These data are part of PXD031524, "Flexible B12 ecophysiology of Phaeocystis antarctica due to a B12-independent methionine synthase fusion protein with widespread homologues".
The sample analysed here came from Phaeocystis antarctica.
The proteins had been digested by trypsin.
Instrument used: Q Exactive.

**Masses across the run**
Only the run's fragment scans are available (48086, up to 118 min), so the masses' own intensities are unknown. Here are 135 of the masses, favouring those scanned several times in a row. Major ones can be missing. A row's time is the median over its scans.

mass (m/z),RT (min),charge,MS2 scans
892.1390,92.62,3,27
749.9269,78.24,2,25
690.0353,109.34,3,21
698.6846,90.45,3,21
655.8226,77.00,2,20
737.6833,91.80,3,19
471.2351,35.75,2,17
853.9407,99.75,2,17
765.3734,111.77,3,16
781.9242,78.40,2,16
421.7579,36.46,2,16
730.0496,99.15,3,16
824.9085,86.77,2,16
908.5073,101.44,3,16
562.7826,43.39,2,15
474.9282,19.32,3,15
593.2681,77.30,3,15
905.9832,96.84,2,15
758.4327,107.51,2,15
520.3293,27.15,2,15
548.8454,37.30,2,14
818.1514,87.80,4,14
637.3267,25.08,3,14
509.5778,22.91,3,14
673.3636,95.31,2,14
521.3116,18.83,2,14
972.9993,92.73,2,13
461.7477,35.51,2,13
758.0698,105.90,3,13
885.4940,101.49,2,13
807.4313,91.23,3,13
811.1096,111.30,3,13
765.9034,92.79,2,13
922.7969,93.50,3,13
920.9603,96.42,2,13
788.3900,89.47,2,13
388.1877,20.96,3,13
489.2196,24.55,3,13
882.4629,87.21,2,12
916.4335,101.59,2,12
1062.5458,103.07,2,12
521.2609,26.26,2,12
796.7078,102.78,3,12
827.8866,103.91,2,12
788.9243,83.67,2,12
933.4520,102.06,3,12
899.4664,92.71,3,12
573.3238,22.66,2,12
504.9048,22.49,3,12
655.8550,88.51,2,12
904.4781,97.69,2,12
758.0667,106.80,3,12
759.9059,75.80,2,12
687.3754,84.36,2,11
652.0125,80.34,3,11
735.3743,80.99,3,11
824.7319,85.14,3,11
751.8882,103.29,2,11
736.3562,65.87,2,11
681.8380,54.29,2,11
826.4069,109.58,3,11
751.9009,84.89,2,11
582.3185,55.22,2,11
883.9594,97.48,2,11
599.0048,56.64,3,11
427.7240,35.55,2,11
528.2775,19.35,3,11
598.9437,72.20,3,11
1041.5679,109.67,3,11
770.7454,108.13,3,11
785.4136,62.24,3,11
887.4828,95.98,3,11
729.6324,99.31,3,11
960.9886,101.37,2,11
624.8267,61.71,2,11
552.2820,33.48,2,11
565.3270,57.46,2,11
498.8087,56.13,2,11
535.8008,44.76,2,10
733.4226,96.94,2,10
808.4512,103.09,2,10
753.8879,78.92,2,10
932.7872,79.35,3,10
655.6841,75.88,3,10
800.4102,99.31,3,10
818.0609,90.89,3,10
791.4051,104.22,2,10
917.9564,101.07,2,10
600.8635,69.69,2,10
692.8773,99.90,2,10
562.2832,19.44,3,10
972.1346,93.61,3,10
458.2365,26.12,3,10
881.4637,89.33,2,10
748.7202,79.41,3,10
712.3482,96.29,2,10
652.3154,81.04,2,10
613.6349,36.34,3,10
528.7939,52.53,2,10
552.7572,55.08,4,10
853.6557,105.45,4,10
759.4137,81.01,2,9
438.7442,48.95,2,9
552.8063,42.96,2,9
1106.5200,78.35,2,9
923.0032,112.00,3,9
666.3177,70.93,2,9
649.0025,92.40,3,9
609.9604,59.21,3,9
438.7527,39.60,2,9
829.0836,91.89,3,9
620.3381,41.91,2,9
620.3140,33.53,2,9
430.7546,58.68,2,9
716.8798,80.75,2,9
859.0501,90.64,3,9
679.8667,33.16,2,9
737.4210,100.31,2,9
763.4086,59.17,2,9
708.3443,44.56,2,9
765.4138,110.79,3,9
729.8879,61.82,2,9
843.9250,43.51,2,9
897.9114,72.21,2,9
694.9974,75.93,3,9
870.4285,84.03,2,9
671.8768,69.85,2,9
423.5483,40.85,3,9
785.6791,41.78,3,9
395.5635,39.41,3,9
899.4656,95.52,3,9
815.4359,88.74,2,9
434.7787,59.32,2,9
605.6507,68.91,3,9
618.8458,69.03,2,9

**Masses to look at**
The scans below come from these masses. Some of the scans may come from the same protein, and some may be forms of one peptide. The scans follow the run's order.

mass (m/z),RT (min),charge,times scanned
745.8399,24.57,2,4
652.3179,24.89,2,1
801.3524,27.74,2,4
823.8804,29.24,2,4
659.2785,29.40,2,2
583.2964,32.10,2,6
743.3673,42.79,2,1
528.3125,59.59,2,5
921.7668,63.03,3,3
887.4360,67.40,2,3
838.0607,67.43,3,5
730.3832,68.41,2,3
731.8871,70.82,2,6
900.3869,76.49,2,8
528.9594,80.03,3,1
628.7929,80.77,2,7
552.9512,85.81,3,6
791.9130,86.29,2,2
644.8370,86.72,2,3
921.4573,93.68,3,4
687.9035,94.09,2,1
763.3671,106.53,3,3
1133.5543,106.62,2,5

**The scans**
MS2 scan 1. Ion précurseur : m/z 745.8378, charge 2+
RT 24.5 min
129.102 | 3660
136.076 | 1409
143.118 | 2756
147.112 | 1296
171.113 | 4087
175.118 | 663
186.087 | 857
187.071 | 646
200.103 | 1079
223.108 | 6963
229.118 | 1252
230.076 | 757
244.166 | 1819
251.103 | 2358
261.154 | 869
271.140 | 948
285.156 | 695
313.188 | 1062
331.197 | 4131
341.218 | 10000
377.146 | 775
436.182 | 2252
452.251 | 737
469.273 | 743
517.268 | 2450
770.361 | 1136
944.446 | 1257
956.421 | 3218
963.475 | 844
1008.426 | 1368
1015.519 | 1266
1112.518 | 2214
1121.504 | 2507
Putative peptide: SYQGVGEGEDQPPK - secure, 99%
Peaks accounted for:
129.102 | 3660 (y(1)-H2O)
136.076 | 1409 (imm Y)
143.118 | 2756 (?)
147.112 | 1296 (y(1))
171.113 | 4087 (?)
175.118 | 663 (?)
186.087 | 857 (internal QG)
187.071 | 646 (internal GE)
200.103 | 1079 (?)
223.108 | 6963 (a(2))
229.118 | 1252 (?)
230.076 | 757 (?)
244.166 | 1819 (y(2))
251.103 | 2358 (b(2))
261.154 | 869 (?)
271.140 | 948 (?)
285.156 | 695 (internal QGV)
313.188 | 1062 (?)
331.197 | 4131 (?)
341.218 | 10000 (y(3))
377.146 | 775 (?)
436.182 | 2252 (b(4))
452.251 | 737 (y(4)-NH3)
469.273 | 743 (y(4))
517.268 | 2450 (?)
770.361 | 1136 (y(7))
944.446 | 1257 (?)
956.421 | 3218 (y(9))
963.475 | 844 (?)
1008.426 | 1368 (?)
1015.519 | 1266 (?)
1112.518 | 2214 (y(11))
1121.504 | 2507 (?)

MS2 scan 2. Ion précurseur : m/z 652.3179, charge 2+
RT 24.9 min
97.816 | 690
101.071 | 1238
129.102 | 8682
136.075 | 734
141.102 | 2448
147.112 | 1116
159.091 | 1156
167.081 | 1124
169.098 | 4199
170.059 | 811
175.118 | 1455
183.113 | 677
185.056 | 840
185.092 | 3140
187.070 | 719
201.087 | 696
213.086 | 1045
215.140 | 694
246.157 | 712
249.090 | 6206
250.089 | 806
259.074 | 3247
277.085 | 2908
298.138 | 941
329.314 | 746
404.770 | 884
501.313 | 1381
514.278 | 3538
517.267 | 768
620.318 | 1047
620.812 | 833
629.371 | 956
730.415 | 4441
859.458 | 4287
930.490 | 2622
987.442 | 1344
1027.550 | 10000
Putative peptide: M(+15.99)EPAETQAAIAR - secure, 99%
Peaks accounted for:
97.816 | 690 (?)
101.071 | 1238 (imm Q)
129.102 | 8682 (?)
136.075 | 734 (?)
141.102 | 2448 (internal PA-CO)
147.112 | 1116 (?)
159.091 | 1156 (?)
167.081 | 1124 (?)
169.098 | 4199 (internal PA)
170.059 | 811 (?)
175.118 | 1455 (y(1))
183.113 | 677 (?)
185.056 | 840 (?)
185.092 | 3140 (?)
187.070 | 719 (?)
201.087 | 696 (internal AE)
213.086 | 1045 (b(2)-CH4SO)
215.140 | 694 (?)
246.157 | 712 (y(2))
249.090 | 6206 (a(2))
250.089 | 806 (?)
259.074 | 3247 (b(2)-H2O)
277.085 | 2908 (b(2))
298.138 | 941 (internal EPA)
329.314 | 746 (?)
404.770 | 884 (?)
501.313 | 1381 (y(5))
514.278 | 3538 (y(10)++)
517.267 | 768 (?)
620.318 | 1047 (precursor-CH4SO++)
620.812 | 833 (?)
629.371 | 956 (y(6))
730.415 | 4441 (y(7))
859.458 | 4287 (y(8))
930.490 | 2622 (y(9))
987.442 | 1344 (?)
1027.550 | 10000 (y(10))

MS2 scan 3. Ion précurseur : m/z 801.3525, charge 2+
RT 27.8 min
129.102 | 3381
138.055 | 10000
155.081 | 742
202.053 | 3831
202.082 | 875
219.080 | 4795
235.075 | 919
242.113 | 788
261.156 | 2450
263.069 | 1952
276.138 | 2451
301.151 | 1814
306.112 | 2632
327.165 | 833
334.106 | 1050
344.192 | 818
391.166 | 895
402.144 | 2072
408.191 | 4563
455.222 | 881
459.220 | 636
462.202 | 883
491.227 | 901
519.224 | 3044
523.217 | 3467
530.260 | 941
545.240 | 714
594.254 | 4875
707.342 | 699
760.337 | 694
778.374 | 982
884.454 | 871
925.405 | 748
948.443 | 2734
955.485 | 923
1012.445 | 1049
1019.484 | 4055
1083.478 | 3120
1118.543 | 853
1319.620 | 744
Putative peptide: AM(+15.99)SNVASM(+31.99)AIADMKN - outside chance, 20% / AM(+15.99)SNVASMAIADM(+31.99)KN - outside chance, 15%
Same sequence; the site is what is uncertain.
Peaks accounted for (top candidate):
129.102 | 3381 (?)
138.055 | 10000 (?)
155.081 | 742 (b(2)-CH4SO)
202.053 | 3831 (?)
202.082 | 875 (?)
219.080 | 4795 (b(2))
235.075 | 919 (?)
242.113 | 788 (b(3)-CH4SO)
261.156 | 2450 (y(2))
263.069 | 1952 (?)
276.138 | 2451 (?)
301.151 | 1814 (internal SNV)
306.112 | 2632 (b(3))
327.165 | 833 (?)
334.106 | 1050 (?)
344.192 | 818 (?)
391.166 | 895 (?)
402.144 | 2072 (b(4)-H2O)
408.191 | 4563 (?)
455.222 | 881 (b(5)-CH4SO)
459.220 | 636 (?)
462.202 | 883 (?)
491.227 | 901 (a(5))
519.224 | 3044 (b(5))
523.217 | 3467 (?)
530.260 | 941 (?)
545.240 | 714 (?)
594.254 | 4875 (?)
707.342 | 699 (?)
760.337 | 694 (?)
778.374 | 982 (?)
884.454 | 871 (?)
925.405 | 748 (y(8))
948.443 | 2734 (?)
955.485 | 923 (?)
1012.445 | 1049 (y(9))
1019.484 | 4055 (?)
1083.478 | 3120 (y(10))
1118.543 | 853 (?)
1319.620 | 744 (?)

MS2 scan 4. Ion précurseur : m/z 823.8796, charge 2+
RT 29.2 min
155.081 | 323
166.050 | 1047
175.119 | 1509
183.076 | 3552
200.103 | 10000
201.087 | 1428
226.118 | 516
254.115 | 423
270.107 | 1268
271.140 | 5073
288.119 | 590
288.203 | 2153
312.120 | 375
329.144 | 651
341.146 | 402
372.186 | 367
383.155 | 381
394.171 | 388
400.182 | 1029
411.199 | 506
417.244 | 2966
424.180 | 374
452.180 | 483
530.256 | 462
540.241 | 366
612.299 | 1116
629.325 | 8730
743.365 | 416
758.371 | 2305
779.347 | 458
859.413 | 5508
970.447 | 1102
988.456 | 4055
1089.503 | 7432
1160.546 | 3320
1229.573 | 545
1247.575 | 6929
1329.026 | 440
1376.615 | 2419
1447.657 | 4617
Putative peptide: AQAESATETEPDELR - secure, 99%
Peaks accounted for:
155.081 | 323 (?)
166.050 | 1047 (?)
175.119 | 1509 (y(1))
183.076 | 3552 (b(2)-NH3)
200.103 | 10000 (b(2))
201.087 | 1428 (internal AE)
226.118 | 516 (?)
254.115 | 423 (b(3)-NH3)
270.107 | 1268 (internal AES-H2O)
271.140 | 5073 (b(3))
288.119 | 590 (internal AES)
288.203 | 2153 (y(2))
312.120 | 375 (?)
329.144 | 651 (internal QAE)
341.146 | 402 (?)
372.186 | 367 (a(4))
383.155 | 381 (b(4)-NH3)
394.171 | 388 (?)
400.182 | 1029 (b(4))
411.199 | 506 (?)
417.244 | 2966 (y(3))
424.180 | 374 (?)
452.180 | 483 (?)
530.256 | 462 (?)
540.241 | 366 (b(6)-H2O)
612.299 | 1116 (y(5)-NH3)
629.325 | 8730 (y(5))
743.365 | 416 (?)
758.371 | 2305 (y(6))
779.347 | 458 (y(14)-H2O++)
859.413 | 5508 (y(7))
970.447 | 1102 (y(8)-H2O)
988.456 | 4055 (y(8))
1089.503 | 7432 (y(9))
1160.546 | 3320 (y(10))
1229.573 | 545 (y(11)-H2O)
1247.575 | 6929 (y(11))
1329.026 | 440 (?)
1376.615 | 2419 (y(12))
1447.657 | 4617 (y(13))

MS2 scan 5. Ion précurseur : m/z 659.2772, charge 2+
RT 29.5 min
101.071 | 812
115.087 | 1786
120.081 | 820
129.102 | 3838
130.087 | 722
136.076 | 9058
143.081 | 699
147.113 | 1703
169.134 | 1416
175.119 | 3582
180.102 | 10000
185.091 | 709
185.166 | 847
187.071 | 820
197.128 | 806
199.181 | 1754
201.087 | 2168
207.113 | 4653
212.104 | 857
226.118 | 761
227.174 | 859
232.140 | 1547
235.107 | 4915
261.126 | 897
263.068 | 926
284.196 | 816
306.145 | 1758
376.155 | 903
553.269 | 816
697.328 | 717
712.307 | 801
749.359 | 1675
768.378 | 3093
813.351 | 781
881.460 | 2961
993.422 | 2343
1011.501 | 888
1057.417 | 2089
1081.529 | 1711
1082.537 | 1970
Putative peptide: LM(+15.99)DETGM(+15.99)EFGR - probable, 90%
Peaks accounted for:
101.071 | 812 (?)
115.087 | 1786 (?)
120.081 | 820 (imm F)
129.102 | 3838 (?)
130.087 | 722 (?)
136.076 | 9058 (?)
143.081 | 699 (?)
147.113 | 1703 (?)
169.134 | 1416 (?)
175.119 | 3582 (y(1))
180.102 | 10000 (?)
185.091 | 709 (?)
185.166 | 847 (?)
187.071 | 820 (?)
197.128 | 806 (b(2)-CH4SO)
199.181 | 1754 (?)
201.087 | 2168 (?)
207.113 | 4653 (?)
212.104 | 857 (?)
226.118 | 761 (?)
227.174 | 859 (?)
232.140 | 1547 (y(2))
235.107 | 4915 (?)
261.126 | 897 (b(2))
263.068 | 926 (?)
284.196 | 816 (?)
306.145 | 1758 (?)
376.155 | 903 (b(3))
553.269 | 816 (?)
697.328 | 717 (?)
712.307 | 801 (y(6))
749.359 | 1675 (y(7)-CH4SO)
768.378 | 3093 (?)
813.351 | 781 (y(7))
881.460 | 2961 (?)
993.422 | 2343 (y(9)-CH4SO)
1011.501 | 888 (?)
1057.417 | 2089 (y(9))
1081.529 | 1711 (?)
1082.537 | 1970 (?)

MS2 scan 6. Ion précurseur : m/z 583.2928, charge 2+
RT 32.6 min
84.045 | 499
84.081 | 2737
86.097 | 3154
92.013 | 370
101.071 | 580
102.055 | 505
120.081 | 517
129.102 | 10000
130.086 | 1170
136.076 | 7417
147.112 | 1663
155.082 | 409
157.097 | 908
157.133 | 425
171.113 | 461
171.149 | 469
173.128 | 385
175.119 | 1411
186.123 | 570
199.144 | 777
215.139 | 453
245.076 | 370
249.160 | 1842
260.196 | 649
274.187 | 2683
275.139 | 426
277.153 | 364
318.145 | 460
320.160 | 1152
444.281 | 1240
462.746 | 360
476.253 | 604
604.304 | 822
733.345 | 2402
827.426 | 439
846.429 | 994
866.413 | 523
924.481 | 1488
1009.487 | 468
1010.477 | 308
Putative peptide: GVYIEQSDVR - probable, 90%
Peaks accounted for:
84.045 | 499 (imm E-H2O)
84.081 | 2737 (?)
86.097 | 3154 (imm L/I)
92.013 | 370 (?)
101.071 | 580 (imm Q)
102.055 | 505 (imm E)
120.081 | 517 (?)
129.102 | 10000 (a(2))
130.086 | 1170 (?)
136.076 | 7417 (imm Y)
147.112 | 1663 (?)
155.082 | 409 (?)
157.097 | 908 (b(2))
157.133 | 425 (?)
171.113 | 461 (?)
171.149 | 469 (?)
173.128 | 385 (?)
175.119 | 1411 (y(1))
186.123 | 570 (?)
199.144 | 777 (?)
215.139 | 453 (?)
245.076 | 370 (?)
249.160 | 1842 (internal YI-CO)
260.196 | 649 (?)
274.187 | 2683 (y(2))
275.139 | 426 (?)
277.153 | 364 (internal YI)
318.145 | 460 (?)
320.160 | 1152 (b(3))
444.281 | 1240 (?)
462.746 | 360 (?)
476.253 | 604 (?)
604.304 | 822 (y(5))
733.345 | 2402 (y(6))
827.426 | 439 (?)
846.429 | 994 (y(7))
866.413 | 523 (?)
924.481 | 1488 (?)
1009.487 | 468 (y(8))
1010.477 | 308 (?)

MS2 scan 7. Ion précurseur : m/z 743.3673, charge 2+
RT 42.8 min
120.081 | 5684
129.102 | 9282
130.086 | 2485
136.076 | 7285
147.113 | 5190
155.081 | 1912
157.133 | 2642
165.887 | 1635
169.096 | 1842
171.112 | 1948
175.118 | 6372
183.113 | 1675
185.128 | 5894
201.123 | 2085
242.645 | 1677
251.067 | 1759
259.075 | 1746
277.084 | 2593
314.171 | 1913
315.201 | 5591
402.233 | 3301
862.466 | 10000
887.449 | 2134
Putative peptide: LAEM(+15.99)YPTYVSPAK - secure, 99%
Peaks accounted for:
120.081 | 5684 (?)
129.102 | 9282 (y(1)-H2O)
130.086 | 2485 (y(1)-NH3)
136.076 | 7285 (imm Y)
147.113 | 5190 (y(1))
155.081 | 1912 (?)
157.133 | 2642 (a(2))
165.887 | 1635 (?)
169.096 | 1842 (internal PA)
171.112 | 1948 (?)
175.118 | 6372 (?)
183.113 | 1675 (?)
185.128 | 5894 (b(2))
201.123 | 2085 (y(2)-NH3)
242.645 | 1677 (?)
251.067 | 1759 (?)
259.075 | 1746 (internal EM(+15.99)-H2O)
277.084 | 2593 (internal EM(+15.99))
314.171 | 1913 (b(3))
315.201 | 5591 (y(3))
402.233 | 3301 (y(4))
862.466 | 10000 (y(8))
887.449 | 2134 (?)

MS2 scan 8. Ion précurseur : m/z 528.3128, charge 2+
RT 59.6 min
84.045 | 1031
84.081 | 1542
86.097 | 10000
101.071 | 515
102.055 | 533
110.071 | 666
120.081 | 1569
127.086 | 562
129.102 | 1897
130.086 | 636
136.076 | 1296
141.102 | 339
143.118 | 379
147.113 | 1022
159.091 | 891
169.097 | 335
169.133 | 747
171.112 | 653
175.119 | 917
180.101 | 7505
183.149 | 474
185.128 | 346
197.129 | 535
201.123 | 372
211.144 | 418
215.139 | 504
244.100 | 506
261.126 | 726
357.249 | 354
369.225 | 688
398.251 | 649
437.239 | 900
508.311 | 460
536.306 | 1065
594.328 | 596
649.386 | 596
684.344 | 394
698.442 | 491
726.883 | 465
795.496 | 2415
Putative peptide: LM(+15.99)PPIEVIK - probable, 90%
Peaks accounted for:
84.045 | 1031 (imm E-H2O)
84.081 | 1542 (imm K-NH3)
86.097 | 10000 (imm L/I)
101.071 | 515 (?)
102.055 | 533 (imm E)
110.071 | 666 (?)
120.081 | 1569 (?)
127.086 | 562 (?)
129.102 | 1897 (y(1)-H2O)
130.086 | 636 (y(1)-NH3)
136.076 | 1296 (?)
141.102 | 339 (?)
143.118 | 379 (?)
147.113 | 1022 (y(1))
159.091 | 891 (?)
169.097 | 335 (?)
169.133 | 747 (?)
171.112 | 653 (?)
175.119 | 917 (?)
180.101 | 7505 (?)
183.149 | 474 (?)
185.128 | 346 (?)
197.129 | 535 (b(2)-CH4SO)
201.123 | 372 (?)
211.144 | 418 (?)
215.139 | 504 (?)
244.100 | 506 (?)
261.126 | 726 (b(2))
357.249 | 354 (?)
369.225 | 688 (?)
398.251 | 649 (y(7)++)
437.239 | 900 (internal PPIE)
508.311 | 460 (?)
536.306 | 1065 (internal PPIEV)
594.328 | 596 (?)
649.386 | 596 (internal PPIEVI)
684.344 | 394 (?)
698.442 | 491 (y(6))
726.883 | 465 (?)
795.496 | 2415 (y(7))

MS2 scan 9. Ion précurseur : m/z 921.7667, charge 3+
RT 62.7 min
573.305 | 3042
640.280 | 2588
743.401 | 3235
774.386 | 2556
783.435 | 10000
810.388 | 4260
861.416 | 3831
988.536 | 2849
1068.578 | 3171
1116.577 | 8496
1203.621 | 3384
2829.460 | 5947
Putative peptide: EIMEHVAPAGSM(+15.99)YQAGTLSGNPLAM(+15.99)R - uncertain, 60%
Peaks accounted for:
573.305 | 3042 (?)
640.280 | 2588 (b(5))
743.401 | 3235 (?)
774.386 | 2556 (y(7))
783.435 | 10000 (?)
810.388 | 4260 (b(7))
861.416 | 3831 (y(8))
988.536 | 2849 (?)
1068.578 | 3171 (y(11)-CH4SO)
1116.577 | 8496 (?)
1203.621 | 3384 (y(12))
2829.460 | 5947 (?)

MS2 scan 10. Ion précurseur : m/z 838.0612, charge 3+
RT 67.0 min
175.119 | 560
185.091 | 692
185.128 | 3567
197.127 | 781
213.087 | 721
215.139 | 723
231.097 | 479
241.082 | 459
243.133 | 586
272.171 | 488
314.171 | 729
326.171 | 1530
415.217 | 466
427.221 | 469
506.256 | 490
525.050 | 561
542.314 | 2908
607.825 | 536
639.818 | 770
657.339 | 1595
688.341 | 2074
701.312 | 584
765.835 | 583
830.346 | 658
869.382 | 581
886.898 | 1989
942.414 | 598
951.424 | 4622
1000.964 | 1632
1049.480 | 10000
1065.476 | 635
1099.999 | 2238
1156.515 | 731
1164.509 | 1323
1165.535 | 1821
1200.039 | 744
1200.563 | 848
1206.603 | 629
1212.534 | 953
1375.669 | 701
Putative peptide: LAETPVELEEEEEEVD(+14.02)DNRPR - outside chance, 20% / LAETPVELEEE(+14.02)EEEVDDNRPR - outside chance, 15% / LAETPVELEEEE(+14.02)EEVDDNRPR - outside chance, 15% / LAETPVELEEEEE(+14.02)EVDDNRPR - outside chance, 15%
Same sequence; the site is what is uncertain.
Peaks accounted for (top candidate):
175.119 | 560 (y(1))
185.091 | 692 (?)
185.128 | 3567 (b(2))
197.127 | 781 (internal PV)
213.087 | 721 (internal ET-H2O)
215.139 | 723 (internal EL-CO)
231.097 | 479 (internal ET)
241.082 | 459 (?)
243.133 | 586 (internal EL)
272.171 | 488 (y(2))
314.171 | 729 (b(3))
326.171 | 1530 (internal PVE)
415.217 | 466 (b(4))
427.221 | 469 (internal ETPV)
506.256 | 490 (?)
525.050 | 561 (?)
542.314 | 2908 (y(4))
607.825 | 536 (?)
639.818 | 770 (?)
657.339 | 1595 (y(5))
688.341 | 2074 (?)
701.312 | 584 (y(11)++)
765.835 | 583 (y(12)++)
830.346 | 658 (y(13)++)
869.382 | 581 (?)
886.898 | 1989 (y(14)++)
942.414 | 598 (y(15)-H2O++)
951.424 | 4622 (y(15)++)
1000.964 | 1632 (y(16)++)
1049.480 | 10000 (y(17)++)
1065.476 | 635 (?)
1099.999 | 2238 (y(18)++)
1156.515 | 731 (?)
1164.509 | 1323 (y(19)++)
1165.535 | 1821 (?)
1200.039 | 744 (y(20)++)
1200.563 | 848 (?)
1206.603 | 629 (?)
1212.534 | 953 (?)
1375.669 | 701 (?)

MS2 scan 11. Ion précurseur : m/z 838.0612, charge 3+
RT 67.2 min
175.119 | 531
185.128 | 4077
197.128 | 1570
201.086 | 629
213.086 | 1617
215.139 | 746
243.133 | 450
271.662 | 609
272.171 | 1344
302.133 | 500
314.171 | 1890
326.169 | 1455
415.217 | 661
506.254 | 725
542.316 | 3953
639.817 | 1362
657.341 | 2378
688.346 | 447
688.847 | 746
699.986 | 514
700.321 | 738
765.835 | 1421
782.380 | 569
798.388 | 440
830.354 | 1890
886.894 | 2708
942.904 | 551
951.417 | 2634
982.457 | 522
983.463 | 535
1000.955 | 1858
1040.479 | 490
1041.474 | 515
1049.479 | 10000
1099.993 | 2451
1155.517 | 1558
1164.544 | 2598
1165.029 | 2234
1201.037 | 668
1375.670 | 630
Putative peptide: LAETPVELEE(+14.02)EEEEVDDNRPR - outside chance, 15% / LAETPVELEEE(+14.02)EEEVDDNRPR - outside chance, 15% / LAETPVELEEEE(+14.02)EEVDDNRPR - outside chance, 15% / LAETPVELEEEEE(+14.02)EVDDNRPR - outside chance, 15%
Same sequence; the site is what is uncertain.
Peaks accounted for (top candidate):
175.119 | 531 (y(1))
185.128 | 4077 (b(2))
197.128 | 1570 (internal PV)
201.086 | 629 (internal AE)
213.086 | 1617 (?)
215.139 | 746 (internal EL-CO)
243.133 | 450 (internal EL)
271.662 | 609 (y(4)++)
272.171 | 1344 (y(2))
302.133 | 500 (internal AET)
314.171 | 1890 (b(3))
326.169 | 1455 (internal PVE)
415.217 | 661 (b(4))
506.254 | 725 (?)
542.316 | 3953 (y(4))
639.817 | 1362 (?)
657.341 | 2378 (y(5))
688.346 | 447 (?)
688.847 | 746 (?)
699.986 | 514 (?)
700.321 | 738 (?)
765.835 | 1421 (y(12)++)
782.380 | 569 (?)
798.388 | 440 (?)
830.354 | 1890 (y(13)++)
886.894 | 2708 (y(14)++)
942.904 | 551 (y(15)-NH3++)
951.417 | 2634 (y(15)++)
982.457 | 522 (y(8)-H2O)
983.463 | 535 (y(8)-NH3)
1000.955 | 1858 (y(16)++)
1040.479 | 490 (y(17)-H2O++)
1041.474 | 515 (?)
1049.479 | 10000 (y(17)++)
1099.993 | 2451 (y(18)++)
1155.517 | 1558 (y(19)-H2O++)
1164.544 | 2598 (?)
1165.029 | 2234 (?)
1201.037 | 668 (?)
1375.670 | 630 (?)

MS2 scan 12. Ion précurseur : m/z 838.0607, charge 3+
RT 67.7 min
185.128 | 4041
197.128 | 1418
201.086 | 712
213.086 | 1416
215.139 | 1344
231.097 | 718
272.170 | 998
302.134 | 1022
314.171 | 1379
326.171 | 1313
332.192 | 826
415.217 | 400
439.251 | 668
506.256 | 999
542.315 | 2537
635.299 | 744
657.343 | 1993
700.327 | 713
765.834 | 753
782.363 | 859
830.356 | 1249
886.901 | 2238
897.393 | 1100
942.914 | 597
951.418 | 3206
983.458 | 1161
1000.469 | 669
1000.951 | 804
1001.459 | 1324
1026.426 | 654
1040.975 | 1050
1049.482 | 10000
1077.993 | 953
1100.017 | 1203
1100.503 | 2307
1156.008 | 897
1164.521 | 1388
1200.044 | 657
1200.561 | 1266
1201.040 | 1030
Putative peptide: LAETPVELEEE(+14.02)EEEVDDNRPR - outside chance, 20% / LAETPVELEE(+14.02)EEEEVDDNRPR - outside chance, 20% / LAETPVELEEEE(+14.02)EEVDDNRPR - outside chance, 20% / LAETPVELEEEEE(+14.02)EVDDNRPR - outside chance, 20%
Same sequence; the site is what is uncertain.
Peaks accounted for (top candidate):
185.128 | 4041 (b(2))
197.128 | 1418 (internal PV)
201.086 | 712 (internal AE)
213.086 | 1416 (internal ET-H2O)
215.139 | 1344 (?)
231.097 | 718 (internal ET)
272.170 | 998 (y(2))
302.134 | 1022 (internal AET)
314.171 | 1379 (b(3))
326.171 | 1313 (internal PVE)
332.192 | 826 (?)
415.217 | 400 (b(4))
439.251 | 668 (internal PVEL)
506.256 | 999 (?)
542.315 | 2537 (y(4))
635.299 | 744 (?)
657.343 | 1993 (y(5))
700.327 | 713 (?)
765.834 | 753 (y(12)++)
782.363 | 859 (?)
830.356 | 1249 (y(13)++)
886.901 | 2238 (y(14)++)
897.393 | 1100 (?)
942.914 | 597 (y(15)-NH3++)
951.418 | 3206 (y(15)++)
983.458 | 1161 (y(8)-NH3)
1000.469 | 669 (y(8))
1000.951 | 804 (y(16)++)
1001.459 | 1324 (y(16)++ iso1)
1026.426 | 654 (?)
1040.975 | 1050 (y(17)-NH3++)
1049.482 | 10000 (y(17)++)
1077.993 | 953 (?)
1100.017 | 1203 (y(18)++)
1100.503 | 2307 (?)
1156.008 | 897 (y(19)-NH3++)
1164.521 | 1388 (y(19)++)
1200.044 | 657 (y(20)++)
1200.561 | 1266 (?)
1201.040 | 1030 (?)

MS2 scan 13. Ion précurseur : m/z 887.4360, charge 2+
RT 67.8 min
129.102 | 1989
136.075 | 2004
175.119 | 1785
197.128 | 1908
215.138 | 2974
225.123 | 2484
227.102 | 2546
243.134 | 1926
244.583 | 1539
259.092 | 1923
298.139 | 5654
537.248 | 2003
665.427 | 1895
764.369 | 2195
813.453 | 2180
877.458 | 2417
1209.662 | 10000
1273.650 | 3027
Putative peptide: ELEEPEAVLNIQSM(+15.99)R - probable, 90%
Peaks accounted for:
129.102 | 1989 (?)
136.075 | 2004 (?)
175.119 | 1785 (y(1))
197.128 | 1908 (?)
215.138 | 2974 (a(2))
225.123 | 2484 (b(2)-H2O)
227.102 | 2546 (?)
243.134 | 1926 (b(2))
244.583 | 1539 (?)
259.092 | 1923 (?)
298.139 | 5654 (internal PEA)
537.248 | 2003 (y(4))
665.427 | 1895 (?)
764.369 | 2195 (y(6))
813.453 | 2180 (y(7)-CH4SO)
877.458 | 2417 (y(7))
1209.662 | 10000 (y(11)-CH4SO)
1273.650 | 3027 (y(11))

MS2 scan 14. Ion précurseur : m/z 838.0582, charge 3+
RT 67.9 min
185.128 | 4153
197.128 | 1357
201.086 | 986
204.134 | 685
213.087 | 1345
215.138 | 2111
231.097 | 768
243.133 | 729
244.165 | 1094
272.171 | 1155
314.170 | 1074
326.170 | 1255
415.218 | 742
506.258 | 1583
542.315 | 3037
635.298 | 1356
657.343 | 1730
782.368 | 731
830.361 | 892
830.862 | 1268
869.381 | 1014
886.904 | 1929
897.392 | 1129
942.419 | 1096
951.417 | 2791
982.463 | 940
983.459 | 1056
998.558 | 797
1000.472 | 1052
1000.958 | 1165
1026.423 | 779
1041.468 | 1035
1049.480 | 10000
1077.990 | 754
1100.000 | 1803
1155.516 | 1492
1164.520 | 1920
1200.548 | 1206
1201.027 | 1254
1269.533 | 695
Putative peptide: LAETPVELEE(+14.02)EEEEVDDNRPR - outside chance, 15% / LAETPVELE(+14.02)EEEEEVDDNRPR - outside chance, 15% / LAETPVELEEE(+14.02)EEEVDDNRPR - outside chance, 15% / LAETPVELEEEE(+14.02)EEVDDNRPR - outside chance, 15%
Same sequence; the site is what is uncertain.
Peaks accounted for (top candidate):
185.128 | 4153 (b(2))
197.128 | 1357 (internal PV)
201.086 | 986 (internal AE)
204.134 | 685 (?)
213.087 | 1345 (internal ET-H2O)
215.138 | 2111 (internal EL-CO)
231.097 | 768 (internal ET)
243.133 | 729 (internal EL)
244.165 | 1094 (?)
272.171 | 1155 (y(2))
314.170 | 1074 (b(3))
326.170 | 1255 (internal PVE)
415.218 | 742 (b(4))
506.258 | 1583 (?)
542.315 | 3037 (y(4))
635.298 | 1356 (?)
657.343 | 1730 (y(5))
782.368 | 731 (?)
830.361 | 892 (y(13)++)
830.862 | 1268 (y(13)++ iso1)
869.381 | 1014 (?)
886.904 | 1929 (y(14)++)
897.392 | 1129 (?)
942.419 | 1096 (y(15)-H2O++)
951.417 | 2791 (y(15)++)
982.463 | 940 (y(8)-H2O)
983.459 | 1056 (y(8)-NH3)
998.558 | 797 (?)
1000.472 | 1052 (y(8))
1000.958 | 1165 (y(16)++)
1026.423 | 779 (?)
1041.468 | 1035 (?)
1049.480 | 10000 (y(17)++)
1077.990 | 754 (?)
1100.000 | 1803 (y(18)++)
1155.516 | 1492 (y(19)-H2O++)
1164.520 | 1920 (y(19)++)
1200.548 | 1206 (?)
1201.027 | 1254 (?)
1269.533 | 695 (?)

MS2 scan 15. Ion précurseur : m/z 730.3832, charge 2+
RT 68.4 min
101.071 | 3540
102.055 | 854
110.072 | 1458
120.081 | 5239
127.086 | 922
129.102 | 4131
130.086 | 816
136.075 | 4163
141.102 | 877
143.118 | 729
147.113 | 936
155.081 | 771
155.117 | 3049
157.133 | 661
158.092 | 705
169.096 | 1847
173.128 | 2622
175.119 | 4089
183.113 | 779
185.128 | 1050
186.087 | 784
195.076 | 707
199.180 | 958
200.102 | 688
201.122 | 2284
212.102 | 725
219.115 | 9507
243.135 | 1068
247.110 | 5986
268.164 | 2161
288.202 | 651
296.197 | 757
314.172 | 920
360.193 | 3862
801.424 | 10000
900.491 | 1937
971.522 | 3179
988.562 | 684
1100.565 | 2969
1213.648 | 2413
Putative peptide: M(+15.99)VIEAVPAVEMVR - secure, 99%
Peaks accounted for:
101.071 | 3540 (?)
102.055 | 854 (imm E)
110.072 | 1458 (?)
120.081 | 5239 (?)
127.086 | 922 (?)
129.102 | 4131 (?)
130.086 | 816 (?)
136.075 | 4163 (?)
141.102 | 877 (internal PA-CO)
143.118 | 729 (?)
147.113 | 936 (?)
155.081 | 771 (?)
155.117 | 3049 (?)
157.133 | 661 (?)
158.092 | 705 (y(1)-NH3)
169.096 | 1847 (internal PA)
173.128 | 2622 (?)
175.119 | 4089 (y(1))
183.113 | 779 (b(2)-CH4SO)
185.128 | 1050 (?)
186.087 | 784 (?)
195.076 | 707 (?)
199.180 | 958 (?)
200.102 | 688 (?)
201.122 | 2284 (?)
212.102 | 725 (?)
219.115 | 9507 (a(2))
243.135 | 1068 (internal IE)
247.110 | 5986 (b(2))
268.164 | 2161 (internal AVP)
288.202 | 651 (?)
296.197 | 757 (b(3)-CH4SO)
314.172 | 920 (?)
360.193 | 3862 (b(3))
801.424 | 10000 (y(7))
900.491 | 1937 (y(8))
971.522 | 3179 (y(9))
988.562 | 684 (?)
1100.565 | 2969 (y(10))
1213.648 | 2413 (y(11))

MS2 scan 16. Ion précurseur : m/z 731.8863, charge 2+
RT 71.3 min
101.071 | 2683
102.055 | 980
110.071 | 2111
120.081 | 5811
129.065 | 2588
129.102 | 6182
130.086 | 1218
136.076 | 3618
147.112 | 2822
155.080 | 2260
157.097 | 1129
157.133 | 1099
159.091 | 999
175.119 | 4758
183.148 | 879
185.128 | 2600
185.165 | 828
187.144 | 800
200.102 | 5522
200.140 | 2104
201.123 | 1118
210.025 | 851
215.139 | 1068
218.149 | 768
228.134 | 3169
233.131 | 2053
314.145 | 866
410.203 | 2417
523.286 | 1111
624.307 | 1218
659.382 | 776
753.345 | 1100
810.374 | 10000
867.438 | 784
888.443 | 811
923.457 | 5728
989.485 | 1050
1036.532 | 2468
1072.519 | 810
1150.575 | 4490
Putative peptide: GAAINLLGEAYQSR - secure, 99%
Peaks accounted for:
101.071 | 2683 (a(2))
102.055 | 980 (imm E)
110.071 | 2111 (?)
120.081 | 5811 (?)
129.065 | 2588 (b(2))
129.102 | 6182 (?)
130.086 | 1218 (?)
136.076 | 3618 (imm Y)
147.112 | 2822 (?)
155.080 | 2260 (?)
157.097 | 1129 (?)
157.133 | 1099 (internal AI-CO)
159.091 | 999 (?)
175.119 | 4758 (y(1))
183.148 | 879 (?)
185.128 | 2600 (internal AI)
185.165 | 828 (?)
187.144 | 800 (?)
200.102 | 5522 (b(3))
200.140 | 2104 (internal IN-CO)
201.123 | 1118 (?)
210.025 | 851 (?)
215.139 | 1068 (?)
218.149 | 768 (?)
228.134 | 3169 (internal IN)
233.131 | 2053 (?)
314.145 | 866 (?)
410.203 | 2417 (b(5)-NH3)
523.286 | 1111 (b(6)-NH3)
624.307 | 1218 (y(5))
659.382 | 776 (?)
753.345 | 1100 (y(6))
810.374 | 10000 (y(7))
867.438 | 784 (?)
888.443 | 811 (?)
923.457 | 5728 (y(8))
989.485 | 1050 (?)
1036.532 | 2468 (y(9))
1072.519 | 810 (?)
1150.575 | 4490 (y(10))

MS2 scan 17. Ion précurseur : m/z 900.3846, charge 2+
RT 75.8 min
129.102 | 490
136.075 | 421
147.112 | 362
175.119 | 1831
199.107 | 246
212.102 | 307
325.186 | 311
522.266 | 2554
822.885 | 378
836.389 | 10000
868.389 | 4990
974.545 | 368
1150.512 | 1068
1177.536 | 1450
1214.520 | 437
Putative peptide: no reliable match

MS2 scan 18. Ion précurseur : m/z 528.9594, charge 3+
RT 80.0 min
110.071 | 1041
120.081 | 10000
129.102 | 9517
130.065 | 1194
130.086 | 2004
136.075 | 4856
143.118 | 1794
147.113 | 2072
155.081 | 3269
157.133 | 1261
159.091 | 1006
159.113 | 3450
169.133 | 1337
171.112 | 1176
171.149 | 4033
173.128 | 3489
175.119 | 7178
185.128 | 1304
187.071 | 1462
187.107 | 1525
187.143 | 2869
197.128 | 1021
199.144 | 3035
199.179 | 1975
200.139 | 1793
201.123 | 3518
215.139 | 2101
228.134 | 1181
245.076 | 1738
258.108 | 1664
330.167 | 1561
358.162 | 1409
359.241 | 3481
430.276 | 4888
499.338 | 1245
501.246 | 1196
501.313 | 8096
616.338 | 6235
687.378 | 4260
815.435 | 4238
Putative peptide: VVTLDELGAADAAALR - secure, 99%
Peaks accounted for:
110.071 | 1041 (?)
120.081 | 10000 (?)
129.102 | 9517 (?)
130.065 | 1194 (?)
130.086 | 2004 (?)
136.075 | 4856 (?)
143.118 | 1794 (?)
147.113 | 2072 (?)
155.081 | 3269 (?)
157.133 | 1261 (?)
159.091 | 1006 (?)
159.113 | 3450 (?)
169.133 | 1337 (?)
171.112 | 1176 (?)
171.149 | 4033 (a(2))
173.128 | 3489 (?)
175.119 | 7178 (y(1))
185.128 | 1304 (?)
187.071 | 1462 (?)
187.107 | 1525 (?)
187.143 | 2869 (?)
197.128 | 1021 (?)
199.144 | 3035 (b(2))
199.179 | 1975 (?)
200.139 | 1793 (?)
201.123 | 3518 (?)
215.139 | 2101 (?)
228.134 | 1181 (?)
245.076 | 1738 (?)
258.108 | 1664 (internal AAD)
330.167 | 1561 (internal TLD)
358.162 | 1409 (internal LDE)
359.241 | 3481 (y(3))
430.276 | 4888 (y(4))
499.338 | 1245 (?)
501.246 | 1196 (?)
501.313 | 8096 (y(5))
616.338 | 6235 (y(6))
687.378 | 4260 (y(7))
815.435 | 4238 (y(9))

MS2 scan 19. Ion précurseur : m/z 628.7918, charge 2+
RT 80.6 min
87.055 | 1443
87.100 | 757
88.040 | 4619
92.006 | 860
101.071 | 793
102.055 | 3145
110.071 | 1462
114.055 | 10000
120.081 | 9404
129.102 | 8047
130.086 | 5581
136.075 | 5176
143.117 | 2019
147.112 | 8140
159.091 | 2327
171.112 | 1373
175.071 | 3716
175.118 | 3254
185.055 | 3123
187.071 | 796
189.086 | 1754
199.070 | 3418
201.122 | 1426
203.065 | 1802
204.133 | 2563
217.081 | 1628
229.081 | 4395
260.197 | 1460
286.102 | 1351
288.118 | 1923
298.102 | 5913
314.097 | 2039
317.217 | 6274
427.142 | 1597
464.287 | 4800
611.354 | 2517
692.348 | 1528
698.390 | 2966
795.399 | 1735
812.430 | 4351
Putative peptide: (+42.01)-ADSENSFFGLK - secure, 99%
Peaks accounted for:
87.055 | 1443 (imm N)
87.100 | 757 (?)
88.040 | 4619 (imm D)
92.006 | 860 (?)
101.071 | 793 (?)
102.055 | 3145 (imm E)
110.071 | 1462 (?)
114.055 | 10000 (b(1))
120.081 | 9404 (imm F)
129.102 | 8047 (y(1)-H2O)
130.086 | 5581 (y(1)-NH3)
136.075 | 5176 (?)
143.117 | 2019 (internal GL-CO)
147.112 | 8140 (y(1))
159.091 | 2327 (?)
171.112 | 1373 (internal GL)
175.071 | 3716 (internal DS-CO)
175.118 | 3254 (?)
185.055 | 3123 (internal DS-H2O)
187.071 | 796 (?)
189.086 | 1754 (internal SE-CO)
199.070 | 3418 (internal SE-H2O)
201.122 | 1426 (?)
203.065 | 1802 (internal DS)
204.133 | 2563 (?)
217.081 | 1628 (internal SE)
229.081 | 4395 (b(2))
260.197 | 1460 (y(2))
286.102 | 1351 (?)
288.118 | 1923 (a(3))
298.102 | 5913 (b(3)-H2O)
314.097 | 2039 (?)
317.217 | 6274 (y(3))
427.142 | 1597 (b(4)-H2O)
464.287 | 4800 (y(4))
611.354 | 2517 (y(5))
692.348 | 1528 (?)
698.390 | 2966 (y(6))
795.399 | 1735 (y(7)-NH3)
812.430 | 4351 (y(7))

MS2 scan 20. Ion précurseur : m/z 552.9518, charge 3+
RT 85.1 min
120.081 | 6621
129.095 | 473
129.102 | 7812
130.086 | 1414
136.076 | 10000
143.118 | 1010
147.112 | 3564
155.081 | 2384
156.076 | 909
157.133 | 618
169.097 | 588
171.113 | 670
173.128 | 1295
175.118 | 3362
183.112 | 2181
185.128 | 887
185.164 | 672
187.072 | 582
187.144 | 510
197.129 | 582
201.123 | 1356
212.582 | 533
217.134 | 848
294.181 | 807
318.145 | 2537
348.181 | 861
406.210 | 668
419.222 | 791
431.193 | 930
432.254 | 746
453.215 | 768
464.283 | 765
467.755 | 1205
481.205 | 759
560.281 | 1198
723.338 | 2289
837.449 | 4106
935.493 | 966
Putative peptide: GGKPGYYPPFEGIFK - probable, 90%
Peaks accounted for:
120.081 | 6621 (imm F)
129.095 | 473 (?)
129.102 | 7812 (y(1)-H2O)
130.086 | 1414 (y(1)-NH3)
136.076 | 10000 (imm Y)
143.118 | 1010 (internal GI-CO)
147.112 | 3564 (y(1))
155.081 | 2384 (internal PG)
156.076 | 909 (?)
157.133 | 618 (?)
169.097 | 588 (?)
171.113 | 670 (internal GI)
173.128 | 1295 (?)
175.118 | 3362 (?)
183.112 | 2181 (?)
185.128 | 887 (?)
185.164 | 672 (?)
187.072 | 582 (internal EG)
187.144 | 510 (?)
197.129 | 582 (?)
201.123 | 1356 (?)
212.582 | 533 (?)
217.134 | 848 (?)
294.181 | 807 (y(2))
318.145 | 2537 (internal PGY)
348.181 | 861 (?)
406.210 | 668 (?)
419.222 | 791 (?)
431.193 | 930 (internal PFEG)
432.254 | 746 (?)
453.215 | 768 (?)
464.283 | 765 (y(4))
467.755 | 1205 (y(8)++)
481.205 | 759 (internal PGYY)
560.281 | 1198 (b(6))
723.338 | 2289 (b(7))
837.449 | 4106 (y(7))
935.493 | 966 (?)

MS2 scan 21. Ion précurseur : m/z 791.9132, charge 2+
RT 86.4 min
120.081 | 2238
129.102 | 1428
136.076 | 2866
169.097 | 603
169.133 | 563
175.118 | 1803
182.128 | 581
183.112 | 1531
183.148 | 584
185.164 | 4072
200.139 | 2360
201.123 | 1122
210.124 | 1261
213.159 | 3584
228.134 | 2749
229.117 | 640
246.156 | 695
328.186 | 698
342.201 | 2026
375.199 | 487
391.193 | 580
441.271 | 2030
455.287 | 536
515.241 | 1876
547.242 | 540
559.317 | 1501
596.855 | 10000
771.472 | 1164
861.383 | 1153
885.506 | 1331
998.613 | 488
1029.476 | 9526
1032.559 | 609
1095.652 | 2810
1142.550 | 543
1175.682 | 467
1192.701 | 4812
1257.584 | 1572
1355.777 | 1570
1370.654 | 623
Putative peptide: VLLDLPAWQGDEAR - secure, 99%
Peaks accounted for:
120.081 | 2238 (?)
129.102 | 1428 (?)
136.076 | 2866 (?)
169.097 | 603 (?)
169.133 | 563 (?)
175.118 | 1803 (y(1))
182.128 | 581 (?)
183.112 | 1531 (?)
183.148 | 584 (?)
185.164 | 4072 (a(2))
200.139 | 2360 (?)
201.123 | 1122 (?)
210.124 | 1261 (?)
213.159 | 3584 (b(2))
228.134 | 2749 (?)
229.117 | 640 (?)
246.156 | 695 (y(2))
328.186 | 698 (?)
342.201 | 2026 (internal LLD)
375.199 | 487 (y(3))
391.193 | 580 (?)
441.271 | 2030 (b(4))
455.287 | 536 (internal LLDL)
515.241 | 1876 (y(9)++)
547.242 | 540 (y(5))
559.317 | 1501 (?)
596.855 | 10000 (?)
771.472 | 1164 (?)
861.383 | 1153 (y(7))
885.506 | 1331 (?)
998.613 | 488 (?)
1029.476 | 9526 (y(9))
1032.559 | 609 (?)
1095.652 | 2810 (?)
1142.550 | 543 (y(10))
1175.682 | 467 (?)
1192.701 | 4812 (?)
1257.584 | 1572 (y(11))
1355.777 | 1570 (?)
1370.654 | 623 (y(12))
Probable co-eluting peptide: QVYPPINVLPSLSR (2+, m/z 791.95): b(2) 228.134, y(5) 559.317, y(7) 771.472, y(10) 1095.652, y(11) 1192.701

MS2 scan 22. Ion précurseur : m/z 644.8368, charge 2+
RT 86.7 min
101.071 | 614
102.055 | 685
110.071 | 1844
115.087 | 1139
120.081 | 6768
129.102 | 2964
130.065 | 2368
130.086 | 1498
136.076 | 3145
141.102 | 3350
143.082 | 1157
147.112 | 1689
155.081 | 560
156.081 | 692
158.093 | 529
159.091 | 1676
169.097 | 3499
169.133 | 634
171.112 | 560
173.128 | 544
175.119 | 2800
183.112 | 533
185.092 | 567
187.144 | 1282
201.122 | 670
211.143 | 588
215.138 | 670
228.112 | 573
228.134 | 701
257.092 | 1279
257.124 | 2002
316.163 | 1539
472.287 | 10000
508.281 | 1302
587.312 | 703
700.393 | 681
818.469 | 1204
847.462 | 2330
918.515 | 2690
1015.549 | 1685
Putative peptide: WSPAFLDPSLR - secure, 99%
Peaks accounted for:
101.071 | 614 (?)
102.055 | 685 (?)
110.071 | 1844 (?)
115.087 | 1139 (?)
120.081 | 6768 (imm F)
129.102 | 2964 (?)
130.065 | 2368 (?)
130.086 | 1498 (?)
136.076 | 3145 (?)
141.102 | 3350 (internal PA-CO)
143.082 | 1157 (?)
147.112 | 1689 (?)
155.081 | 560 (?)
156.081 | 692 (?)
158.093 | 529 (y(1)-NH3)
159.091 | 1676 (imm W)
169.097 | 3499 (internal PA)
169.133 | 634 (?)
171.112 | 560 (?)
173.128 | 544 (internal SL-CO)
175.119 | 2800 (y(1))
183.112 | 533 (internal SL-H2O)
185.092 | 567 (internal SP)
187.144 | 1282 (?)
201.122 | 670 (internal SL)
211.143 | 588 (?)
215.138 | 670 (?)
228.112 | 573 (?)
228.134 | 701 (?)
257.092 | 1279 (?)
257.124 | 2002 (?)
316.163 | 1539 (internal PAF)
472.287 | 10000 (y(4))
508.281 | 1302 (y(9)++)
587.312 | 703 (y(5))
700.393 | 681 (y(6))
818.469 | 1204 (?)
847.462 | 2330 (y(7))
918.515 | 2690 (y(8))
1015.549 | 1685 (y(9))

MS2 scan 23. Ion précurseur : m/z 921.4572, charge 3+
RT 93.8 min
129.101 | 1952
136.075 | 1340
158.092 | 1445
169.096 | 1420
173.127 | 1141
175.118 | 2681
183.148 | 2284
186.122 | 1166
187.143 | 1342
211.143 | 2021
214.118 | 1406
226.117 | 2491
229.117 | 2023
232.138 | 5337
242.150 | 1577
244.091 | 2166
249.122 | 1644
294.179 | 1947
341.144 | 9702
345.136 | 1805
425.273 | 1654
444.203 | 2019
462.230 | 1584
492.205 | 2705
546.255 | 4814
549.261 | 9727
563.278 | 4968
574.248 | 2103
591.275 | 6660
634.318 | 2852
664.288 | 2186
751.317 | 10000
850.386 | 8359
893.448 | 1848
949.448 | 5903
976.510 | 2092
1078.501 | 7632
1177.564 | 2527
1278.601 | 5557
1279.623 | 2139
Putative peptide: FTENVPGADPLTLQTVEVVSDSTEGR selected as M+1 - secure, 99%
Peaks accounted for:
129.101 | 1952 (?)
136.075 | 1340 (?)
158.092 | 1445 (y(1)-NH3)
169.096 | 1420 (?)
173.127 | 1141 (?)
175.118 | 2681 (y(1))
183.148 | 2284 (internal PL-CO)
186.122 | 1166 (internal NV-CO)
187.143 | 1342 (?)
211.143 | 2021 (internal PL)
214.118 | 1406 (internal NV)
226.117 | 2491 (internal PGA)
229.117 | 2023 (internal VE)
232.138 | 5337 (y(2))
242.150 | 1577 (internal LQ)
244.091 | 2166 (internal EN)
249.122 | 1644 (b(2))
294.179 | 1947 (?)
341.144 | 9702 (internal PGAD)
345.136 | 1805 (internal TEN)
425.273 | 1654 (internal PLTL)
444.203 | 2019 (?)
462.230 | 1584 (y(4))
492.205 | 2705 (b(4))
546.255 | 4814 (?)
549.261 | 9727 (y(5))
563.278 | 4968 (a(5))
574.248 | 2103 (b(5)-NH3)
591.275 | 6660 (b(5))
634.318 | 2852 (?)
664.288 | 2186 (y(6))
751.317 | 10000 (y(7))
850.386 | 8359 (y(8))
893.448 | 1848 (?)
949.448 | 5903 (y(9))
976.510 | 2092 (?)
1078.501 | 7632 (y(10))
1177.564 | 2527 (y(11))
1278.601 | 5557 (y(12))
1279.623 | 2139 (?)

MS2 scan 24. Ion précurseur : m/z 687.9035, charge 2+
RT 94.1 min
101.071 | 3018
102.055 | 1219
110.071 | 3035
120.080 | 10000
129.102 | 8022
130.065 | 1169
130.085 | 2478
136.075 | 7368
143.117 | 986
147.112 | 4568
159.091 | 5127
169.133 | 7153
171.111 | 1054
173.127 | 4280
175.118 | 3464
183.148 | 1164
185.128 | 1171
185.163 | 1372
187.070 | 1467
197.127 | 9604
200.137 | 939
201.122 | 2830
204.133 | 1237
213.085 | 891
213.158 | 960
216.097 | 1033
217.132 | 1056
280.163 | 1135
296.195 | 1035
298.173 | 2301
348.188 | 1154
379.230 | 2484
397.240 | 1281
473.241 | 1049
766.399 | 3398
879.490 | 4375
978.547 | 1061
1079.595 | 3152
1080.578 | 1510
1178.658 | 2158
Putative peptide: not identified

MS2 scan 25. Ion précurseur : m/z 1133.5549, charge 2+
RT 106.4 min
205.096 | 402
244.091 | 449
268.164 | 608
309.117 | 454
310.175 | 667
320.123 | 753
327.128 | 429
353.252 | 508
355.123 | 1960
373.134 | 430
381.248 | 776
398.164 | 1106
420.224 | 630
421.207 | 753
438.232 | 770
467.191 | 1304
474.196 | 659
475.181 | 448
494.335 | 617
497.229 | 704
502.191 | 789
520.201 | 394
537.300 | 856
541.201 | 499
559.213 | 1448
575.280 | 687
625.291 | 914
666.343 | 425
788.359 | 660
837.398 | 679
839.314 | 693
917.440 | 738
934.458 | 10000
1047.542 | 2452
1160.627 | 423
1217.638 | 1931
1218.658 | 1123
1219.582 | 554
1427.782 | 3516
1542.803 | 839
Putative peptide: EAGDFGFDPLGLLPGNEVQYK - secure, 99%
Peaks accounted for:
205.096 | 402 (internal FG)
244.091 | 449 (internal NE)
268.164 | 608 (internal PLG)
309.117 | 454 (?)
310.175 | 667 (y(2))
320.123 | 753 (internal GDF)
327.128 | 429 (?)
353.252 | 508 (?)
355.123 | 1960 (b(4)-H2O)
373.134 | 430 (b(4))
381.248 | 776 (internal PLGL)
398.164 | 1106 (internal PGNE)
420.224 | 630 (y(3)-H2O)
421.207 | 753 (y(3)-NH3)
438.232 | 770 (y(3))
467.191 | 1304 (internal DFGF)
474.196 | 659 (?)
475.181 | 448 (?)
494.335 | 617 (internal PLGLL)
497.229 | 704 (?)
502.191 | 789 (b(5)-H2O)
520.201 | 394 (b(5))
537.300 | 856 (y(4))
541.201 | 499 (?)
559.213 | 1448 (b(6)-H2O)
575.280 | 687 (?)
625.291 | 914 (internal PGNEVQ)
666.343 | 425 (y(5))
788.359 | 660 (?)
837.398 | 679 (y(7))
839.314 | 693 (b(8))
917.440 | 738 (y(8)-NH3)
934.458 | 10000 (y(8))
1047.542 | 2452 (y(9))
1160.627 | 423 (y(10))
1217.638 | 1931 (y(11))
1218.658 | 1123 (?)
1219.582 | 554 (?)
1427.782 | 3516 (y(13))
1542.803 | 839 (y(14))

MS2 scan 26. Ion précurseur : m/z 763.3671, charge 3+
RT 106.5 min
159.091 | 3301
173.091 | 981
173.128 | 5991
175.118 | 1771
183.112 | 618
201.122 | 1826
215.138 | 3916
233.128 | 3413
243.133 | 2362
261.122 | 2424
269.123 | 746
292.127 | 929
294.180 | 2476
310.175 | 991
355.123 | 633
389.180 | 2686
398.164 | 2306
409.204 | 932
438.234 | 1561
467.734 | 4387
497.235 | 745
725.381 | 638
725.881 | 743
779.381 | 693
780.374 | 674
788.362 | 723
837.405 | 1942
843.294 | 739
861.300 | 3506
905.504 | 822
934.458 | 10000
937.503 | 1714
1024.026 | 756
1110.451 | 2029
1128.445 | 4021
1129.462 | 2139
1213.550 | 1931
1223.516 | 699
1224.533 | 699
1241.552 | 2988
Putative peptide: EAGDFGFDPLGLLPGNEVQYK, carrying a sodium ion in place of a proton (+21.982 Da) at an undetermined site - uncertain, 40%
Peaks accounted for:
159.091 | 3301 (?)
173.091 | 981 (a(2))
173.128 | 5991 (?)
175.118 | 1771 (?)
183.112 | 618 (?)
201.122 | 1826 (?)
215.138 | 3916 (?)
233.128 | 3413 (?)
243.133 | 2362 (?)
261.122 | 2424 (?)
269.123 | 746 (internal PGN)
292.127 | 929 (internal QY)
294.180 | 2476 (?)
310.175 | 991 (y(2))
355.123 | 633 (b(4)-H2O)
389.180 | 2686 (?)
398.164 | 2306 (internal PGNE)
409.204 | 932 (?)
438.234 | 1561 (y(3))
467.734 | 4387 (y(8)++)
497.235 | 745 (internal PGNEV)
725.381 | 638 (?)
725.881 | 743 (?)
779.381 | 693 (?)
780.374 | 674 (y(6))
788.362 | 723 (?)
837.405 | 1942 (y(7))
843.294 | 739 (b(8)-H2O)
861.300 | 3506 (b(8))
905.504 | 822 (?)
934.458 | 10000 (y(8))
937.503 | 1714 (?)
1024.026 | 756 (?)
1110.451 | 2029 (b(11)-H2O)
1128.445 | 4021 (b(11))
1129.462 | 2139 (?)
1213.550 | 1931 (a(12))
1223.516 | 699 (b(12)-H2O)
1224.533 | 699 (?)
1241.552 | 2988 (b(12))

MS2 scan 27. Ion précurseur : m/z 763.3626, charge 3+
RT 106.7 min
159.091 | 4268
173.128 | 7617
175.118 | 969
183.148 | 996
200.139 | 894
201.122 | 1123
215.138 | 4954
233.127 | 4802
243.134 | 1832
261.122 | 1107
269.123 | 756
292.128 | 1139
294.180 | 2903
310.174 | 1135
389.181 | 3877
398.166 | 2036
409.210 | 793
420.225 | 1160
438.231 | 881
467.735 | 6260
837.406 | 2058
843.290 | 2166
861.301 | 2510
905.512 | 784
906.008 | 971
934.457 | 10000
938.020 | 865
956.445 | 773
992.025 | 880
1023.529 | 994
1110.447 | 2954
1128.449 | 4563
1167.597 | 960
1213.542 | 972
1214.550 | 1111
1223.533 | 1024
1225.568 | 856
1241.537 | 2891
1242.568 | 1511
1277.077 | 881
Putative peptide: EAGDFGFDPLGLLPGNEVQYK plus a sodium ion in place of a proton (+21.982 Da), site not determined - uncertain, 40%
Peaks accounted for:
159.091 | 4268 (?)
173.128 | 7617 (?)
175.118 | 969 (?)
183.148 | 996 (?)
200.139 | 894 (?)
201.122 | 1123 (?)
215.138 | 4954 (?)
233.127 | 4802 (?)
243.134 | 1832 (?)
261.122 | 1107 (?)
269.123 | 756 (internal PGN)
292.128 | 1139 (internal QY)
294.180 | 2903 (?)
310.174 | 1135 (y(2))
389.181 | 3877 (?)
398.166 | 2036 (internal PGNE)
409.210 | 793 (?)
420.225 | 1160 (y(3)-H2O)
438.231 | 881 (y(3))
467.735 | 6260 (y(8)++)
837.406 | 2058 (y(7))
843.290 | 2166 (b(8)-H2O)
861.301 | 2510 (b(8))
905.512 | 784 (?)
906.008 | 971 (?)
934.457 | 10000 (y(8))
938.020 | 865 (?)
956.445 | 773 (?)
992.025 | 880 (?)
1023.529 | 994 (?)
1110.447 | 2954 (b(11)-H2O)
1128.449 | 4563 (b(11))
1167.597 | 960 (?)
1213.542 | 972 (a(12))
1214.550 | 1111 (a(12) iso1)
1223.533 | 1024 (b(12)-H2O)
1225.568 | 856 (?)
1241.537 | 2891 (b(12))
1242.568 | 1511 (?)
1277.077 | 881 (?)

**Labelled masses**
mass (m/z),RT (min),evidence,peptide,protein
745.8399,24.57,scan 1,SYQGVGEGEDQPPK,AB hydrolase-1 domain-containing protein (A0A7S0HTZ8)
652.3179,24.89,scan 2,M(+15.99)EPAETQAAIAR,Plastid lipid-associated protein/fibrillin conserved domain-containing protein (A0A7S0HLU9)
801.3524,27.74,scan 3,AM(+15.99)SNVASM(+31.99)AIADMKN (only a guess),"Mg-protoporphyrin IX chelatase (A0A7S0EX97), if the peptide is right"
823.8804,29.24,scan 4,AQAESATETEPDELR,Plastid lipid-associated protein/fibrillin conserved domain-containing protein (A0A7S0HLU9)
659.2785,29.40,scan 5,LM(+15.99)DETGM(+15.99)EFGR,PUA domain-containing protein (A0A7S0HN47)
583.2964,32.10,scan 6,GVYIEQSDVR,Mg-protoporphyrin IX chelatase (A0A7S0EX97)
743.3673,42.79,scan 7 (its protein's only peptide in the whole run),LAEM(+15.99)YPTYVSPAK,Peptidase M14 domain-containing protein (A0A7S0HHY1) (rests on one peptide)
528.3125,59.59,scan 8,LM(+15.99)PPIEVIK,Mg-protoporphyrin IX chelatase (A0A7S0EX97)
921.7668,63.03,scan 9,EIMEHVAPAGSM(+15.99)YQAGTLSGNPLAM(+15.99)R (uncertain),"glutamate-1-semialdehyde 2,1-aminomutase (A0A7S0F5C6), if the peptide is right"
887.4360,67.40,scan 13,ELEEPEAVLNIQSM(+15.99)R,AB hydrolase-1 domain-containing protein (A0A7S0HTZ8)
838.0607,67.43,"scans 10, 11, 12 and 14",LAETPVELEEE(+14.02)EEEVDDNRPR (only a guess),"Plastid lipid-associated protein/fibrillin conserved domain-containing protein (A0A7S0HLU9), if the peptide is right"
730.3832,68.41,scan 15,M(+15.99)VIEAVPAVEMVR,"glutamate-1-semialdehyde 2,1-aminomutase (A0A7S0F5C6)"
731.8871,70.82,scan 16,GAAINLLGEAYQSR,Mg-protoporphyrin IX chelatase (A0A7S0EX97)
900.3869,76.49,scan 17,not assigned,-
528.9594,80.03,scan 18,VVTLDELGAADAAALR,Plastid lipid-associated protein/fibrillin conserved domain-containing protein (A0A7S0HLU9)
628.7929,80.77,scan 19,(+42.01)-ADSENSFFGLK,Uncharacterized protein (A0A7S0I5H1)
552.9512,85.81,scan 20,GGKPGYYPPFEGIFK,"Chlorophyll a-b binding protein, chloroplastic (A0A7S0I5U4)"
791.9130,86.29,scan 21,VLLDLPAWQGDEAR,AB hydrolase-1 domain-containing protein (A0A7S0HTZ8)
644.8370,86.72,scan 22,WSPAFLDPSLR,Plastid lipid-associated protein/fibrillin conserved domain-containing protein (A0A7S0HLU9)
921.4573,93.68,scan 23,FTENVPGADPLTLQTVEVVSDSTEGR selected as M+1,Plastid lipid-associated protein/fibrillin conserved domain-containing protein (A0A7S0HLU9)
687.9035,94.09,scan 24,not assigned,-
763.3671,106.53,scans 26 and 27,EAGDFGFDPLGLLPGNEVQYK + a sodium ion in place of a proton (+21.982 Da) (site open) (only a guess),"Chlorophyll a-b binding protein, chloroplastic (A0A7S0E8X2), if the peptide is right"
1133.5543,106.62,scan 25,EAGDFGFDPLGLLPGNEVQYK,"Chlorophyll a-b binding protein, chloroplastic (A0A7S0E8X2)"

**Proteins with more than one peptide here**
- Scans 1, 13 and 21: 3 peptides of AB hydrolase-1 domain-containing protein (PANT1444_LOCUS14426, A0A7S0HTZ8). These scans cover residues 110-152 of its 430 residues.
- Scans 2, 4, 18, 22 and 23: 5 peptides of Plastid lipid-associated protein/fibrillin conserved domain-containing protein (PANT1444_LOCUS8647, A0A7S0HLU9). These scans cover residues 52-67, 76-90, 131-156, 204-214 and 229-240 of its 281 residues. Scans 10, 11, 12 and 14 may belong here too.
- Scans 6, 8 and 16: 3 peptides of Mg-protoporphyrin IX chelatase (PANT1444_LOCUS14427, A0A7S0EX97). These scans cover residues 58-66, 485-494 and 526-539 of its 705 residues. Scan 3 may belong here too.